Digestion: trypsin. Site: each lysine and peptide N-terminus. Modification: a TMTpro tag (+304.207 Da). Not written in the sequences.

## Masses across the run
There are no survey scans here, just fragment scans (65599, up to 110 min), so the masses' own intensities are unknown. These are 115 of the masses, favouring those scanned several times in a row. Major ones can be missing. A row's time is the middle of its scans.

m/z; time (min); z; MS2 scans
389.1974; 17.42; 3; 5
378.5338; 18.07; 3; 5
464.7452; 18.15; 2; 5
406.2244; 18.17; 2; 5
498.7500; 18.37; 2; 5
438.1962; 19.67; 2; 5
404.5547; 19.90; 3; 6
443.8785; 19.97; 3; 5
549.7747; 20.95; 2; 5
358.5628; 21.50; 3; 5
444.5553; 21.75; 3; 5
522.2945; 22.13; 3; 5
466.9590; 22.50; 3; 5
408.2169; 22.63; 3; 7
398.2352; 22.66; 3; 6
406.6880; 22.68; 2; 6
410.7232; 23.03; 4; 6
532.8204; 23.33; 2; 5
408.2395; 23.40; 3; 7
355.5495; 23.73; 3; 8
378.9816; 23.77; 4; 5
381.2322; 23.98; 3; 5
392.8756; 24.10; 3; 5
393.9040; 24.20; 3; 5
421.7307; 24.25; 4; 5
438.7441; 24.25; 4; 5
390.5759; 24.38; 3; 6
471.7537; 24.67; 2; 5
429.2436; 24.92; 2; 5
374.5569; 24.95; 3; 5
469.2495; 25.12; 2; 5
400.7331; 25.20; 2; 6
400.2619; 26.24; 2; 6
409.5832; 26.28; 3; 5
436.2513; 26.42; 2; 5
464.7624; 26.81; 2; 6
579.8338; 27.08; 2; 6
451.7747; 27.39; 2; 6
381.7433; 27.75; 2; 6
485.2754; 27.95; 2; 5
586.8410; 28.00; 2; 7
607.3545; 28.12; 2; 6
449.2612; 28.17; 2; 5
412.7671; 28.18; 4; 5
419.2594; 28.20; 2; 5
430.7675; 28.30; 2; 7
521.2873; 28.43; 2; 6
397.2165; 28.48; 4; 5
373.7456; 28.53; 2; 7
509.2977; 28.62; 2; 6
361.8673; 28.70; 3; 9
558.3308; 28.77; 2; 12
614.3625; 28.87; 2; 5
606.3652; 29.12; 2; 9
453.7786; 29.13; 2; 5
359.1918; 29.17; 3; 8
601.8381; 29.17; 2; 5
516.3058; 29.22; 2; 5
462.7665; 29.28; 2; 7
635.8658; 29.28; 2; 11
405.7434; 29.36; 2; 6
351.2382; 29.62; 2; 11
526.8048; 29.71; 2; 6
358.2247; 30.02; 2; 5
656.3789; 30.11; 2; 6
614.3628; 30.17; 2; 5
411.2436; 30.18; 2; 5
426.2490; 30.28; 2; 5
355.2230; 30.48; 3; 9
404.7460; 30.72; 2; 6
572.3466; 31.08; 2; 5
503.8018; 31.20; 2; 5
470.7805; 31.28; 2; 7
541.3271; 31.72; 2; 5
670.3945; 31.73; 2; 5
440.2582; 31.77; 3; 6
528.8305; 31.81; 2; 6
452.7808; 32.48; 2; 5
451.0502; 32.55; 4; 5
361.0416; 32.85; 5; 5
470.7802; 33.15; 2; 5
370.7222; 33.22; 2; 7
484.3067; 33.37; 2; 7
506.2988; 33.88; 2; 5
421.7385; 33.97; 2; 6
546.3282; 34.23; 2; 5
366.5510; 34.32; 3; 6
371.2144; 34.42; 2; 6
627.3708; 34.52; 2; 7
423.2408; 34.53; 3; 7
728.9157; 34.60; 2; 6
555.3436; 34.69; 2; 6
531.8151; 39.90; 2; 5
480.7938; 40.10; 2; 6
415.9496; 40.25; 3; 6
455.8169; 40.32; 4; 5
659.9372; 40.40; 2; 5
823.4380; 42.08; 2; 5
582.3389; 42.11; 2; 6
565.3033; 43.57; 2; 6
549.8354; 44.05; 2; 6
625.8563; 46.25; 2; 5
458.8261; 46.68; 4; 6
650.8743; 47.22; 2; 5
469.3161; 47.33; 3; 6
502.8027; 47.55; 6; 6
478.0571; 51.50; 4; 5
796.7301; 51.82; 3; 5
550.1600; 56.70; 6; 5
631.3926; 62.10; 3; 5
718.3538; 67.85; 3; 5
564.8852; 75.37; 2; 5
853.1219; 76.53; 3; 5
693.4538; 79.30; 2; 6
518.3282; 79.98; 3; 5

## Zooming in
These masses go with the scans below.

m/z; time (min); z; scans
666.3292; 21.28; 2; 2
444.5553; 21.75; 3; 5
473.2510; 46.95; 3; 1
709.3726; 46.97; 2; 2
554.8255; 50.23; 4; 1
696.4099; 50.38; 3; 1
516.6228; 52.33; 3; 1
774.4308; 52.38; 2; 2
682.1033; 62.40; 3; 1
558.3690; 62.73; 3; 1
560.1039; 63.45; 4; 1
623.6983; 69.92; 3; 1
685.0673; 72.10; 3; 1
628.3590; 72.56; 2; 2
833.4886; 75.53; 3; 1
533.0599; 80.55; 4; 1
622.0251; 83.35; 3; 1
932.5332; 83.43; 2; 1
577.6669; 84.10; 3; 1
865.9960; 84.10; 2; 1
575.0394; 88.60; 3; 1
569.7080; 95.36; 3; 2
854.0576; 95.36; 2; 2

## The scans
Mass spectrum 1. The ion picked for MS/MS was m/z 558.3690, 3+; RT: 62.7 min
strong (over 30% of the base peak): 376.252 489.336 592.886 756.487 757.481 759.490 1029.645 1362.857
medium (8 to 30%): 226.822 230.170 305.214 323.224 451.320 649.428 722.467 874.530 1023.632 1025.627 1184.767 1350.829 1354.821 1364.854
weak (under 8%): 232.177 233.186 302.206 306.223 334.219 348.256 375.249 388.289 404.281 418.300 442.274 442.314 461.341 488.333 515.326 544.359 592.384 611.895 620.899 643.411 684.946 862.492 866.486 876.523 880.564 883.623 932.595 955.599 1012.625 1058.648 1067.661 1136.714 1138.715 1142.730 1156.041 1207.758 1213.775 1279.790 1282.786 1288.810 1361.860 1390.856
Likeliest peptide: ALPGFKK (confidence 99%)
Fragment matches: 305.214 whole tag | 348.256 a1 | 376.252 b1 | 442.314 y2(2+) | 451.320 y1 | 461.341 a2 | 489.336 b2 | 544.359 y4(2+) | 592.886 y5(2+) | 611.895 b6(2+) | 643.411 b4 | 649.428 y6(2+) | 883.623 y2 | 1184.767 y5

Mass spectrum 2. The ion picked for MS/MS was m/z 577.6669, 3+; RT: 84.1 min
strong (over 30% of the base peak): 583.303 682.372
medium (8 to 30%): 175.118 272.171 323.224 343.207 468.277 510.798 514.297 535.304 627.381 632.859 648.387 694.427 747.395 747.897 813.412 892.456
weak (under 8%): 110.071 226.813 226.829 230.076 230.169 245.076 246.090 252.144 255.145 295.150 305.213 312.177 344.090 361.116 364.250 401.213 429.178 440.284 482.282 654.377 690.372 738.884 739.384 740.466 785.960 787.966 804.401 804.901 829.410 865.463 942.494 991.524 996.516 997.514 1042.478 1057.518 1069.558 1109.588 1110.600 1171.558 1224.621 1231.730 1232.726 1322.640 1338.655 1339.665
Likeliest peptide: TEIEDVLILEPR (confidence 99%)
Fragment matches: 175.118 y1 | 255.145 y2-17 | 272.171 y2 | 305.213 whole tag | 401.213 y3 | 514.297 y4 | 535.304 b2 | 627.381 y5 | 648.387 b3 | 740.466 y6 | 892.456 b5 | 991.524 b6

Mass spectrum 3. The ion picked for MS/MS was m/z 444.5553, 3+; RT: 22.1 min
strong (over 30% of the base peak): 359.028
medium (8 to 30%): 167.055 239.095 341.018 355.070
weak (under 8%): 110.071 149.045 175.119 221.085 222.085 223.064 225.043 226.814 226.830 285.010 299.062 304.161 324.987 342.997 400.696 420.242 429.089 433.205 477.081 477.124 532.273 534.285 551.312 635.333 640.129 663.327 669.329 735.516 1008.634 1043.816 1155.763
Likeliest peptide: DNEHVEER (confidence 90%)
Fragment matches: 110.071 immonium H | 175.119 y1 | 304.161 y2 | 400.696 b4(2+) | 420.242 b1 | 433.205 y3 | 532.273 y4 | 534.285 b2 | 635.333 a3 | 663.327 b3 | 669.329 y5

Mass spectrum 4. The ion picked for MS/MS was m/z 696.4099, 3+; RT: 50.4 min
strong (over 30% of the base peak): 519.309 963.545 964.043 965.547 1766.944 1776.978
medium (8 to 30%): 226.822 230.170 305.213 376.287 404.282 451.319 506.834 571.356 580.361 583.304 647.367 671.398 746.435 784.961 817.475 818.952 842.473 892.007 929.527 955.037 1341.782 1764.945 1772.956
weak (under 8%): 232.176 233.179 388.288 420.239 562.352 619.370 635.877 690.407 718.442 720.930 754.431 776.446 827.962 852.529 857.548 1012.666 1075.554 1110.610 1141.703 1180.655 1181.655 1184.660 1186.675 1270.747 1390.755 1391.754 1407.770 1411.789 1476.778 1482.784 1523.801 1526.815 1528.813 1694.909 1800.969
Likeliest peptide: VDQVAEEKEK (confidence 99%)
Fragment matches: 305.213 whole tag | 376.287 a1 | 404.282 b1 | 451.319 y1 | 506.834 y3(2+) | 519.309 b2 | 562.352 y2-18 | 571.356 y4(2+) | 580.361 y2 | 619.370 a3 | 635.877 y5(2+) | 647.367 b3 | 671.398 y6(2+) | 690.407 prec-18(3+) | 718.442 a4 | 720.930 y7(2+) | 746.435 b4 | 754.431 b8(2+) | 776.446 y8-17(2+) | 784.961 y8(2+) | 817.475 b5 | 818.952 b9(2+) | 842.473 y9(2+) | 1012.666 y3 | 1075.554 b7 | 1141.703 y4 | 1270.747 y5 | 1341.782 y6

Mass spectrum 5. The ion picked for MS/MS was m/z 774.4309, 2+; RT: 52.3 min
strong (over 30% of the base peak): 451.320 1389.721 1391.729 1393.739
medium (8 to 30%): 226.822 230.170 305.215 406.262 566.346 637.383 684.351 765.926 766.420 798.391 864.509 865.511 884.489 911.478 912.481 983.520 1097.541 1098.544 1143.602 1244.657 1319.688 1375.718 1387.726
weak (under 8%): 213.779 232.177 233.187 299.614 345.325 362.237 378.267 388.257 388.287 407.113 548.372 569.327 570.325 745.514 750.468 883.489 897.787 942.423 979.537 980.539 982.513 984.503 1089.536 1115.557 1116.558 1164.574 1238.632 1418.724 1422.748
Likeliest peptide: TYDNLADK (confidence 99%)
Fragment matches: 305.215 whole tag | 378.267 a1 | 406.262 b1 | 451.320 y1 | 566.346 y2 | 569.327 b2 | 637.383 y3 | 684.351 b3 | 750.468 y4 | 798.391 b4 | 864.509 y5 | 883.489 a5 | 911.478 b5 | 979.537 y6 | 982.513 b6 | 1097.541 b7

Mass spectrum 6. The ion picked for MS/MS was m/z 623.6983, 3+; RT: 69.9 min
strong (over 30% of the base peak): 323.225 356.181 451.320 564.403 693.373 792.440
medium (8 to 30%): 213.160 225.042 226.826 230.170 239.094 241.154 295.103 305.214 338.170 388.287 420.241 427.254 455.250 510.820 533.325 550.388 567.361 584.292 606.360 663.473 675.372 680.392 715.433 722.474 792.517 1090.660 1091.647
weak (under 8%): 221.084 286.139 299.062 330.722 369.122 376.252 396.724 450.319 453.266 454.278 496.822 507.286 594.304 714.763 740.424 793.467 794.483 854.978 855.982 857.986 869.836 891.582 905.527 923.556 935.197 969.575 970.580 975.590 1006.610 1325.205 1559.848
Likeliest peptide: SDSVVLGDEVIK (confidence 99%)
Fragment matches: 286.139 internal LGD | 305.214 whole tag | 451.320 y1 | 454.278 y5(2+) | 564.403 y2 | 594.304 b3 | 663.473 y3 | 693.373 b4 | 792.440 b5 | 792.517 y4 | 905.527 b6

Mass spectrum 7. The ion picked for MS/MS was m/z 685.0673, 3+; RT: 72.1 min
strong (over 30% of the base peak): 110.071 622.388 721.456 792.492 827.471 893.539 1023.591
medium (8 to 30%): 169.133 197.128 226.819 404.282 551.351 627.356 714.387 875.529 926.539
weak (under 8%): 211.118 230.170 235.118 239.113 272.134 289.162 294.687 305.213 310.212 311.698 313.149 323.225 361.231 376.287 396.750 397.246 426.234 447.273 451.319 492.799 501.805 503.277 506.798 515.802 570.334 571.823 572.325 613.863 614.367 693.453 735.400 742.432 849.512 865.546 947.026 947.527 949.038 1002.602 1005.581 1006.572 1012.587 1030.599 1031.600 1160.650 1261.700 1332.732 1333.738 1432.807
Likeliest peptide: VFAVATHPVLSGPAINR (confidence 99%)
Fragment matches: 110.071 immonium H | 169.133 internal PV-28 | 197.128 internal PV | 211.118 internal TH-28 | 235.118 internal HP | 239.113 internal TH | 272.134 y2-17 | 289.162 y2 | 305.213 whole tag | 310.212 internal PVL | 313.149 internal SGPA | 376.287 a1 | 397.246 internal PVLS | 404.282 b1 | 447.273 internal HPVL | 506.798 b7-18(2+) | 515.802 b7(2+) | 551.351 b2 | 570.334 y5 | 571.823 y11-18(2+) | 572.325 y11-18(2+) iso1 | 613.863 b9(2+) | 614.367 b9(2+) iso1 | 622.388 b3 | 627.356 y6 | 714.387 y7 | 721.456 b4 | 742.432 b12(2+) | 792.492 b5 | 827.471 y8 | 865.546 a6 | 875.529 b6-18 | 893.539 b6 | 926.539 y9 | 1002.602 a7 | 1005.581 y10-18 | 1006.572 y10-17 | 1012.587 b7-18 | 1023.591 y10 | 1030.599 b7 | 1031.600 b7 iso1 | 1160.650 y11 | 1261.700 y12 | 1332.732 y13 | 1333.738 y13 iso1

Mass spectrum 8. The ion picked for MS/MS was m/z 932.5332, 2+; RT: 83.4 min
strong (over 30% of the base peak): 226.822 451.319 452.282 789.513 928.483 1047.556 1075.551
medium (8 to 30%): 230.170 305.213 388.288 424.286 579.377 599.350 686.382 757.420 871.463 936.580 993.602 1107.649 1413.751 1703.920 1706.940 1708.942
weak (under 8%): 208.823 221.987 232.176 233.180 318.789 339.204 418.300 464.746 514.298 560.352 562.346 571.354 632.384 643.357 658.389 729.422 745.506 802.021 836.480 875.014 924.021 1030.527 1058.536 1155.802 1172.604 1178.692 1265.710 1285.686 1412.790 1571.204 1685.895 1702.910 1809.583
Likeliest peptide: FFSANGFPIQK (confidence 99%)
Fragment matches: 305.213 whole tag | 339.204 internal PIQ | 424.286 a1 | 451.319 y1 | 452.282 b1 | 562.346 y2-17 | 571.354 a2 | 579.377 y2 | 599.350 b2 | 658.389 a3 | 686.382 b3 | 729.422 a4 | 757.420 b4 | 789.513 y4 | 871.463 b5 | 924.021 prec-17(2+) | 928.483 b6 | 936.580 y5 | 993.602 y6 | 1047.556 a7 | 1075.551 b7 | 1107.649 y7 | 1172.604 b8 | 1178.692 y8 | 1265.710 y9 | 1285.686 b9 | 1412.790 y10 | 1413.751 b10

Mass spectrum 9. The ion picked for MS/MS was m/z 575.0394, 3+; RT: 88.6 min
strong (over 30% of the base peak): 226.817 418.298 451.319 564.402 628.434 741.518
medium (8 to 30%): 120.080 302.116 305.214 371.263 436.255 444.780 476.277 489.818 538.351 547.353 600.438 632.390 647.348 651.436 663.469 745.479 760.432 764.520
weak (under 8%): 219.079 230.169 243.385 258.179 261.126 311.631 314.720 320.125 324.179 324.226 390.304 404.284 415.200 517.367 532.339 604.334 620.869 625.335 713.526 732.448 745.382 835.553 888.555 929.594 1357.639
Likeliest peptide: LPLLM[Oxidation]ATVLK (confidence 99%)
Fragment matches: 219.079 internal M[Oxidation]A | 261.126 internal LM[Oxidation] | 302.116 internal M[Oxidation]AT-18 | 305.214 whole tag | 320.125 internal M[Oxidation]AT | 324.226 internal PLL | 390.304 a1 | 418.298 b1 | 451.319 y1 | 564.402 y2 | 600.438 a3 | 628.434 b3 | 663.469 y3 | 713.526 a4 | 741.518 b4 | 764.520 y4 | 835.553 y5 | 888.555 b5

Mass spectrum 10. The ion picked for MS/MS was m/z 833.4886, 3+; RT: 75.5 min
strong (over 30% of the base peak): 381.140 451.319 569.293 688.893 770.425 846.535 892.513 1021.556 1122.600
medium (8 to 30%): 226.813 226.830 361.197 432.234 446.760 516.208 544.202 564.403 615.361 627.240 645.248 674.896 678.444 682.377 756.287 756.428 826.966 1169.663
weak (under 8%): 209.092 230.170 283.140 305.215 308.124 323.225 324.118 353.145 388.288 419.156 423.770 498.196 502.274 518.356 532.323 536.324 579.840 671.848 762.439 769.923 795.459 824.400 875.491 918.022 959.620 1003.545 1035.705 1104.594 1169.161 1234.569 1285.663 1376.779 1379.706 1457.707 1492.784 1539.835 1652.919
Likeliest peptide: NKGYSAFYIPANIK (confidence 99%)
Fragment matches: 283.140 internal PAN | 305.215 whole tag | 308.124 internal GYS | 423.770 y5(2+) | 451.319 y1 | 536.324 b4(2+) | 564.403 y2 | 579.840 b5(2+) | 615.361 b6(2+) | 678.444 y3 | 688.893 b7(2+) | 770.425 b8(2+) | 826.966 b9(2+) | 846.535 y5 | 875.491 b10(2+) | 959.620 y6 | 1376.779 b7 | 1539.835 b8 | 1652.919 b9

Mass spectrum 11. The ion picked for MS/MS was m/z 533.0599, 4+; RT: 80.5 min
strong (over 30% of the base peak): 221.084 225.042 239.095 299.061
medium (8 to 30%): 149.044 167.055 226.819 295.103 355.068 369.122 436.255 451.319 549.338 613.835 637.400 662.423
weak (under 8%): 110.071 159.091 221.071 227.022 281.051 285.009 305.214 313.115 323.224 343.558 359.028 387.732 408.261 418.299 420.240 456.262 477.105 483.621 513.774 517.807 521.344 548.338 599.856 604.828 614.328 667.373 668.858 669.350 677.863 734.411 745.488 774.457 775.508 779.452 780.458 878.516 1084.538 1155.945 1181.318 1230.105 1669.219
Likeliest peptide: MILLQSIDHHWK (confidence 99%)
Fragment matches: 110.071 immonium H | 159.091 immonium W | 305.214 whole tag | 387.732 y3(2+) | 408.261 a1 | 436.255 b1 | 451.319 y1 | 456.262 y4(2+) | 513.774 y5(2+) | 521.344 a2 | 549.338 b2 | 604.828 y7-18(2+) | 613.835 y7(2+) | 637.400 y2 | 662.423 b3 | 668.858 y8-18(2+) | 669.350 y8-17(2+) | 677.863 y8(2+) | 734.411 y9(2+) | 774.457 y3 | 775.508 b4

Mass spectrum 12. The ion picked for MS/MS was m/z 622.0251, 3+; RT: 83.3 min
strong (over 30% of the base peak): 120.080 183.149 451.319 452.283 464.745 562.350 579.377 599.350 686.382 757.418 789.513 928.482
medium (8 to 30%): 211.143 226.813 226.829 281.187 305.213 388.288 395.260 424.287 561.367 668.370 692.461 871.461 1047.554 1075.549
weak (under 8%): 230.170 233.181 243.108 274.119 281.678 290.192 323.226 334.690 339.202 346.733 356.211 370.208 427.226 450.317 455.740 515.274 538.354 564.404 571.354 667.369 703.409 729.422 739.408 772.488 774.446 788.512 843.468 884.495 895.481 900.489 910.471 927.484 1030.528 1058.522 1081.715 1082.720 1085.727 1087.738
The same neutral mass as scan 8, in a different charge state and at about the same time. Shared peaks include scan 8's b3, b4, b5, b6, b7, y1, y2 and y4.
Likeliest peptide: FFSANGFPIQK (confidence 99%)
Fragment matches: 120.080 immonium F | 183.149 internal PI-28 | 211.143 internal PI | 243.108 internal ANG | 281.678 y2-17(2+) | 290.192 y2(2+) | 305.213 whole tag | 339.202 internal PIQ | 346.733 y3(2+) | 395.260 y4(2+) | 424.287 a1 | 451.319 y1 | 452.283 b1 | 561.367 y2-18 | 562.350 y2-17 | 571.354 a2 | 579.377 y2 | 599.350 b2 | 668.370 b3-18 | 686.382 b3 | 692.461 y3 | 729.422 a4 | 739.408 b4-18 | 757.418 b4 | 772.488 y4-17 | 789.513 y4 | 843.468 a5 | 871.461 b5 | 900.489 a6 | 910.471 b6-18 | 928.482 b6 | 1047.554 a7 | 1058.522 b7-17 | 1075.549 b7

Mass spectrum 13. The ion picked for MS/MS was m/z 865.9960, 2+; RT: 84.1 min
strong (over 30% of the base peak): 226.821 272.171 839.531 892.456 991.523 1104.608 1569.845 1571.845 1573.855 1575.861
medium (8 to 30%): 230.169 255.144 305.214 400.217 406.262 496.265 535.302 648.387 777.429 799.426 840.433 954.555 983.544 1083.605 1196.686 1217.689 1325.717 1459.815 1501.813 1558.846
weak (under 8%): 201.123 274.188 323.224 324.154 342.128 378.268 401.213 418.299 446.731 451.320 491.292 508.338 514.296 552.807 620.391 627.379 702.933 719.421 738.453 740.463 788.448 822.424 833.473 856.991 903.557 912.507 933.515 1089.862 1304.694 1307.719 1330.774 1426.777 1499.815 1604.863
The same neutral mass as scan 2, at another charge and at about the same time. The peaks in common include that scan's b3, b5, b6, y2, y3, y4, y5 and y6.
Likeliest peptide: TEIEDVLILEPR (confidence 99%)
Fragment matches: 255.144 y2-17 | 272.171 y2 | 305.214 whole tag | 378.268 a1 | 401.213 y3 | 406.262 b1 | 514.296 y4 | 535.302 b2 | 620.391 a3 | 627.379 y5 | 648.387 b3 | 740.463 y6 | 777.429 b4 | 839.531 y7 | 856.991 prec-18(2+) | 892.456 b5 | 954.555 y8 | 991.523 b6 | 1083.605 y9 | 1104.608 b7 | 1196.686 y10 | 1217.689 b8 | 1307.719 y11-18 | 1325.717 y11 | 1330.774 b9 | 1459.815 b10

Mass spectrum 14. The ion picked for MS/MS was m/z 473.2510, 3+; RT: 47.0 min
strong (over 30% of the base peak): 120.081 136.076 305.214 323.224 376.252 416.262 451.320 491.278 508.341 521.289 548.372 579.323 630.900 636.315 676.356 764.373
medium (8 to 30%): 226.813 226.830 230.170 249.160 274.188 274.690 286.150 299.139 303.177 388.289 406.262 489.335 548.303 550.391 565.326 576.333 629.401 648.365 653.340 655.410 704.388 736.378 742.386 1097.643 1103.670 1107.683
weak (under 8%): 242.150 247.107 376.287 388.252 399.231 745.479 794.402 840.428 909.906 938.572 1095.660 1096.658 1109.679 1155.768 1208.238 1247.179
Likeliest peptide: ADGQYYLQR (confidence 99%)
Fragment matches: 136.076 immonium Y | 286.150 y2-17 | 303.177 y2 | 305.214 whole tag | 376.252 b1 | 399.231 y3-17 | 416.262 y3 | 491.278 b2 | 548.303 b3 | 579.323 y4 | 648.365 a4 | 676.356 b4 | 742.386 y5

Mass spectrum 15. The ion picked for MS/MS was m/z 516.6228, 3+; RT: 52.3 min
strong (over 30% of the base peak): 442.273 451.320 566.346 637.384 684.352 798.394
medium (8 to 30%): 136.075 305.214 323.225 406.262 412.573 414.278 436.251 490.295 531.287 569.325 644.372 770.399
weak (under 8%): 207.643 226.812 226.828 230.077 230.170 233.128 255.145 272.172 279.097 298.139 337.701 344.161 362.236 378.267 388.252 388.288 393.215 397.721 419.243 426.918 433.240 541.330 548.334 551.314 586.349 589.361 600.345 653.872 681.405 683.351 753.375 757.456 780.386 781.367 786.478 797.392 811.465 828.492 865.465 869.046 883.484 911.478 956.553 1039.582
The same neutral mass as scan 5, at another charge and at about the same time. Recurring here: scan 5's b1, b2, b3, b4, b5, y1, y2 and y3.
Likeliest peptide: TYDNLADK (confidence 99%)
Fragment matches: 136.075 immonium Y | 230.077 internal DN | 279.097 internal YD | 305.214 whole tag | 378.267 a1 | 406.262 b1 | 451.320 y1 | 541.330 a2 | 548.334 y2-18 | 551.314 b2-18 | 566.346 y2 | 569.325 b2 | 637.384 y3 | 684.352 b3 | 770.399 a4 | 780.386 b4-18 | 781.367 b4-17 | 798.394 b4 | 883.484 a5 | 911.478 b5

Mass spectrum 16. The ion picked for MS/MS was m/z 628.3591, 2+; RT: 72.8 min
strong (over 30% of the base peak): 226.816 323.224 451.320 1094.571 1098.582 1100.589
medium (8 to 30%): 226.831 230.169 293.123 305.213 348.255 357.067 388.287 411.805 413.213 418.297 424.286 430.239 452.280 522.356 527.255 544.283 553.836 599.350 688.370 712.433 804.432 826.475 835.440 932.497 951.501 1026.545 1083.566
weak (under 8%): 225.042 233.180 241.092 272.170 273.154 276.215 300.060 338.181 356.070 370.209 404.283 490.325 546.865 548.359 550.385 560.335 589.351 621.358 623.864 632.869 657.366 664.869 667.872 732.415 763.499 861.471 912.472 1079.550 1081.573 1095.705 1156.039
Likeliest peptide: FFINPTGR (confidence 95%)
Fragment matches: 305.213 whole tag | 413.213 y4-17 | 424.286 a1 | 430.239 y4 | 452.280 b1 | 527.255 y5-17 | 544.283 y5 | 599.350 b2 | 657.366 y6 | 712.433 b3 | 804.432 y7 | 826.475 b4

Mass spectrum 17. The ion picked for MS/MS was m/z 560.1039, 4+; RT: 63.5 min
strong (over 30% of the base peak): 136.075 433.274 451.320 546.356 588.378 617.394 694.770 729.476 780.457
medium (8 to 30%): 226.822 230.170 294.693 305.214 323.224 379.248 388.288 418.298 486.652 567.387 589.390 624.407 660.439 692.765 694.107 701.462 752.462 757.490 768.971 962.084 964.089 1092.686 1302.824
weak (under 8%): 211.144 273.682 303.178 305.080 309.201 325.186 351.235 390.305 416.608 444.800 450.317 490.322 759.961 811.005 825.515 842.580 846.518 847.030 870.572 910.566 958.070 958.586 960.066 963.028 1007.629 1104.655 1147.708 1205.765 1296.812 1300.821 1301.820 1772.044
Likeliest peptide: QLAYPINKLHK (confidence 99%)
Fragment matches: 136.075 immonium Y | 211.144 internal PI | 294.693 y2(2+) | 305.214 whole tag | 325.186 internal PIN | 351.235 y3(2+) | 416.608 y5(3+) | 433.274 b1 | 451.320 y1 | 486.652 y7(3+) | 546.356 b2 | 567.387 y4(2+) | 588.378 y2 | 617.394 b3 | 624.407 y5(2+) | 660.439 internal INK | 701.462 y3 | 729.476 y7(2+) | 752.462 a4 | 757.490 internal PINK | 759.961 b8-18(2+) | 768.971 b8(2+) | 780.457 b4 | 811.005 y8(2+) | 825.515 b9(2+) | 846.518 y9(2+) | 870.572 internal PINKL | 1007.629 internal PINKLH

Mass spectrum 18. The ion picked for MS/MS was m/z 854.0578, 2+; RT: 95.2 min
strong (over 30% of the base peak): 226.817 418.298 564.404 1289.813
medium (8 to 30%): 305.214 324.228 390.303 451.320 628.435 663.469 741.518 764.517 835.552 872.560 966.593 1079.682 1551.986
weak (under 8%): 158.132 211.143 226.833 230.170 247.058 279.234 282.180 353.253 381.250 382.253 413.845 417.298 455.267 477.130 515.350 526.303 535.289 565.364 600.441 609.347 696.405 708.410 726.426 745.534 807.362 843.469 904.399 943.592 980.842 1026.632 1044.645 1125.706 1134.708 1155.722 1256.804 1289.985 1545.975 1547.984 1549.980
Against scan 9, this peptide measures about 16.00 Da lighter. Shared peaks include that scan's b1, b3, b4, y1, y2, y3, y4 and y5. Moved by the same mass: scan 9's b5 to 872.560.
Likeliest peptide: LPLLMATVLK (confidence 99%)
Fragment matches: 211.143 internal PL | 305.214 whole tag | 324.228 internal PLL | 390.303 a1 | 418.298 b1 | 451.320 y1 | 455.267 internal PLLM | 515.350 b2 | 526.303 internal PLLMA | 564.404 y2 | 600.441 a3 | 628.435 b3 | 663.469 y3 | 741.518 b4 | 764.517 y4 | 835.552 y5 | 872.560 b5 | 943.592 b6 | 966.593 y6 | 1026.632 b7-18 | 1044.645 b7 | 1079.682 y7 | 1125.706 b8-18 | 1256.804 b9 | 1289.813 y9

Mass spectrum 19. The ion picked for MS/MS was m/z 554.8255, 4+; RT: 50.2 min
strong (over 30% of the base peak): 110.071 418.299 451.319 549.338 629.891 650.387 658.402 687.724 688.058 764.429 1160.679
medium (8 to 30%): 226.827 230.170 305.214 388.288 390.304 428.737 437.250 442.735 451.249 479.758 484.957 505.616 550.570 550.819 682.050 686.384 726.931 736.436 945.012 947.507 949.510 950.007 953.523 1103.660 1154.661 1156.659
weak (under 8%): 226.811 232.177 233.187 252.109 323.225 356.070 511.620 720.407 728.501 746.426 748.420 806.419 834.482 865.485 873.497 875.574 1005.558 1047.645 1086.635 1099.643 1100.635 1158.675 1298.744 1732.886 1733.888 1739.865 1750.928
Likeliest peptide: LMTNHGGGNFKK (confidence 99%)
Fragment matches: 110.071 immonium H | 252.109 internal NH | 305.214 whole tag | 390.304 a1 | 418.299 b1 | 442.735 b5-17(2+) | 451.249 b5(2+) | 451.319 y1 | 479.758 b6(2+) | 484.957 y8(3+) | 549.338 b2 | 550.570 prec-17(4+) | 550.819 prec-17(4+) iso1 | 629.891 y6(2+) | 650.387 b3 | 658.402 y7(2+) | 726.931 y8(2+) | 736.436 a4 | 746.426 b4-18 | 764.429 b4 | 834.482 y10(2+)

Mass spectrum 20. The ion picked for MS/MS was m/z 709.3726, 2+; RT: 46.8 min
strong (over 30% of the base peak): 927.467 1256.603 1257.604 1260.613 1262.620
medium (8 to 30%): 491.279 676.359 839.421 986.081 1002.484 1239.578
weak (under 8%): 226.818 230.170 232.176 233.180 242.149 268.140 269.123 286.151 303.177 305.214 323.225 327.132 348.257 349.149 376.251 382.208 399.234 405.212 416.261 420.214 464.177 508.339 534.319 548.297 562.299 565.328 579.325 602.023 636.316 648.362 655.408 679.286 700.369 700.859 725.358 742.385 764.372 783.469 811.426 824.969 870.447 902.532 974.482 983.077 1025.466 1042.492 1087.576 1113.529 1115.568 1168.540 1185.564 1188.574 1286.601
Same neutral mass as scan 14, at another charge and at about the same time. The peaks in common include that scan's b1, b2, b3, b4, y2, y3, y4 and y5.
Likeliest peptide: ADGQYYLQR (confidence 99%)
Fragment matches: 286.151 y2-17 | 303.177 y2 | 305.214 whole tag | 348.257 a1 | 349.149 internal GQY | 376.251 b1 | 399.234 y3-17 | 405.212 internal YLQ | 416.261 y3 | 464.177 internal DGQY | 491.279 b2 | 548.297 b3 | 562.299 y4-17 | 579.325 y4 | 648.362 a4 | 676.359 b4 | 700.369 prec-18(2+) | 700.859 prec-17(2+) | 725.358 y5-17 | 742.385 y5 | 811.426 a5 | 839.421 b5 | 870.447 y6 | 927.467 y7 | 1002.484 b6 | 1025.466 y8-17 | 1042.492 y8 | 1087.576 a7 | 1115.568 b7
Likely also present: TDDQFGK (2+), giving 508.339 y2 | 636.316 b3 | 655.408 y3 | 764.372 b4 | 783.469 y4

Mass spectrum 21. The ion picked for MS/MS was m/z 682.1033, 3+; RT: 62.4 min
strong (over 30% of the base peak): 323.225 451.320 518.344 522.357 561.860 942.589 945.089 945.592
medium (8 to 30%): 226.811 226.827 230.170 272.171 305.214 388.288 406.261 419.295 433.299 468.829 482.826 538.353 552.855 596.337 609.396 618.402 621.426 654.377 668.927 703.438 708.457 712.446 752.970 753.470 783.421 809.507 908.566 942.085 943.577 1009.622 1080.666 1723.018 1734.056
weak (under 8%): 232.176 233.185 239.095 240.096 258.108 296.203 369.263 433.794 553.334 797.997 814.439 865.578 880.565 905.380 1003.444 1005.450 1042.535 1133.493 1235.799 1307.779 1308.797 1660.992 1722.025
Likeliest peptide: KGAVASLTSVAK (confidence 99%)
Fragment matches: 305.214 whole tag | 369.263 b1(2+) | 451.320 y1 | 482.826 b4(2+) | 518.344 b5(2+) | 522.357 y2 | 552.855 b6-18(2+) | 561.860 b6(2+) | 609.396 b7-18(2+) | 618.402 b7(2+) | 621.426 y3 | 668.927 b8(2+) | 703.438 b9-18(2+) | 708.457 y4 | 712.446 b9(2+) | 752.970 b10-18(2+) | 753.470 b10-17(2+) | 809.507 y5 | 865.578 b3 | 1009.622 y7 | 1080.666 y8 | 1235.799 b7 | 1307.779 y11

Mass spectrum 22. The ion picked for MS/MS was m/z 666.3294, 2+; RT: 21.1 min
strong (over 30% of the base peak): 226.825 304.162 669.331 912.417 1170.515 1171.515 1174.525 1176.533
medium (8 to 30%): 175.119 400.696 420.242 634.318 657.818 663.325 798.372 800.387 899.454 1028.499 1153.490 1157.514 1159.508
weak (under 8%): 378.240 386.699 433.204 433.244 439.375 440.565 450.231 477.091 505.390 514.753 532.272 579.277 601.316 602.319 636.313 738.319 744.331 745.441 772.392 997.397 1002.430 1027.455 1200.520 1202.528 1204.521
Same neutral mass as scan 3, at another charge. Shared peaks include that scan's b1, b3, b4(2+), y1, y2, y3, y4 and y5.
Likeliest peptide: DNEHVEER (confidence 99%)
Fragment matches: 175.119 y1 | 304.162 y2 | 400.696 b4(2+) | 420.242 b1 | 433.204 y3 | 450.231 b5(2+) | 514.753 b6(2+) | 532.272 y4 | 579.277 b7(2+) | 657.818 prec-17(2+) | 663.325 b3 | 669.331 y5 | 772.392 a4 | 798.372 y6 | 800.387 b4 | 899.454 b5 | 912.417 y7 | 1028.499 b6

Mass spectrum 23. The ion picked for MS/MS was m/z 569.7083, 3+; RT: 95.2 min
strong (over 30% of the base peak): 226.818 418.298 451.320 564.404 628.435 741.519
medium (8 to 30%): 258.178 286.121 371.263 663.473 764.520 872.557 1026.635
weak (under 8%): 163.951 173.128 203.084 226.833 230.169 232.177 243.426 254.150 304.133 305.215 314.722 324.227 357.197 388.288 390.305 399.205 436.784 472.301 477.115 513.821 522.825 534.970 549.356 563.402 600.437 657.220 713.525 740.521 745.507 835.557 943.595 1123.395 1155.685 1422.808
The same neutral mass as scan 18, in a different charge state and at about the same time. Recurring here: scan 18's b4, b5, b6, y1, y2, y3, y4 and y5.
Likeliest peptide: LPLLMATVLK (confidence 99%)
Fragment matches: 203.084 internal MA | 286.121 internal MAT-18 | 304.133 internal MAT | 305.215 whole tag | 324.227 internal PLL | 390.305 a1 | 418.298 b1 | 451.320 y1 | 564.404 y2 | 600.437 a3 | 628.435 b3 | 663.473 y3 | 713.525 a4 | 741.519 b4 | 764.520 y4 | 835.557 y5 | 872.557 b5 | 943.595 b6 | 1026.635 b7-18

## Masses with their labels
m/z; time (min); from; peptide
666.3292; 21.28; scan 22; DNEHVEER
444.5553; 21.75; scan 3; DNEHVEER
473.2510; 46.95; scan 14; ADGQYYLQR
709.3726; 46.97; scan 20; ADGQYYLQR
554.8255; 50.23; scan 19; LMTNHGGGNFKK
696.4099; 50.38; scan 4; VDQVAEEKEK
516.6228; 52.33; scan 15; TYDNLADK
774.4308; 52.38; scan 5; TYDNLADK
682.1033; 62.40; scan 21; KGAVASLTSVAK
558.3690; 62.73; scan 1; ALPGFKK
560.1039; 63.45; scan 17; QLAYPINKLHK
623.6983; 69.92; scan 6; SDSVVLGDEVIK
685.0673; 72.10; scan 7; VFAVATHPVLSGPAINR
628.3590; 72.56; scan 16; FFINPTGR
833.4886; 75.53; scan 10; NKGYSAFYIPANIK
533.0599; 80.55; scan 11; MILLQSIDHHWK
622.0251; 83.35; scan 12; FFSANGFPIQK
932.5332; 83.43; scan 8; FFSANGFPIQK
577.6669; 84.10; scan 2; TEIEDVLILEPR
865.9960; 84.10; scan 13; TEIEDVLILEPR
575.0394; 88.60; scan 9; LPLLM[Oxidation]ATVLK
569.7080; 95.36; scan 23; LPLLMATVLK
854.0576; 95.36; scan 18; LPLLMATVLK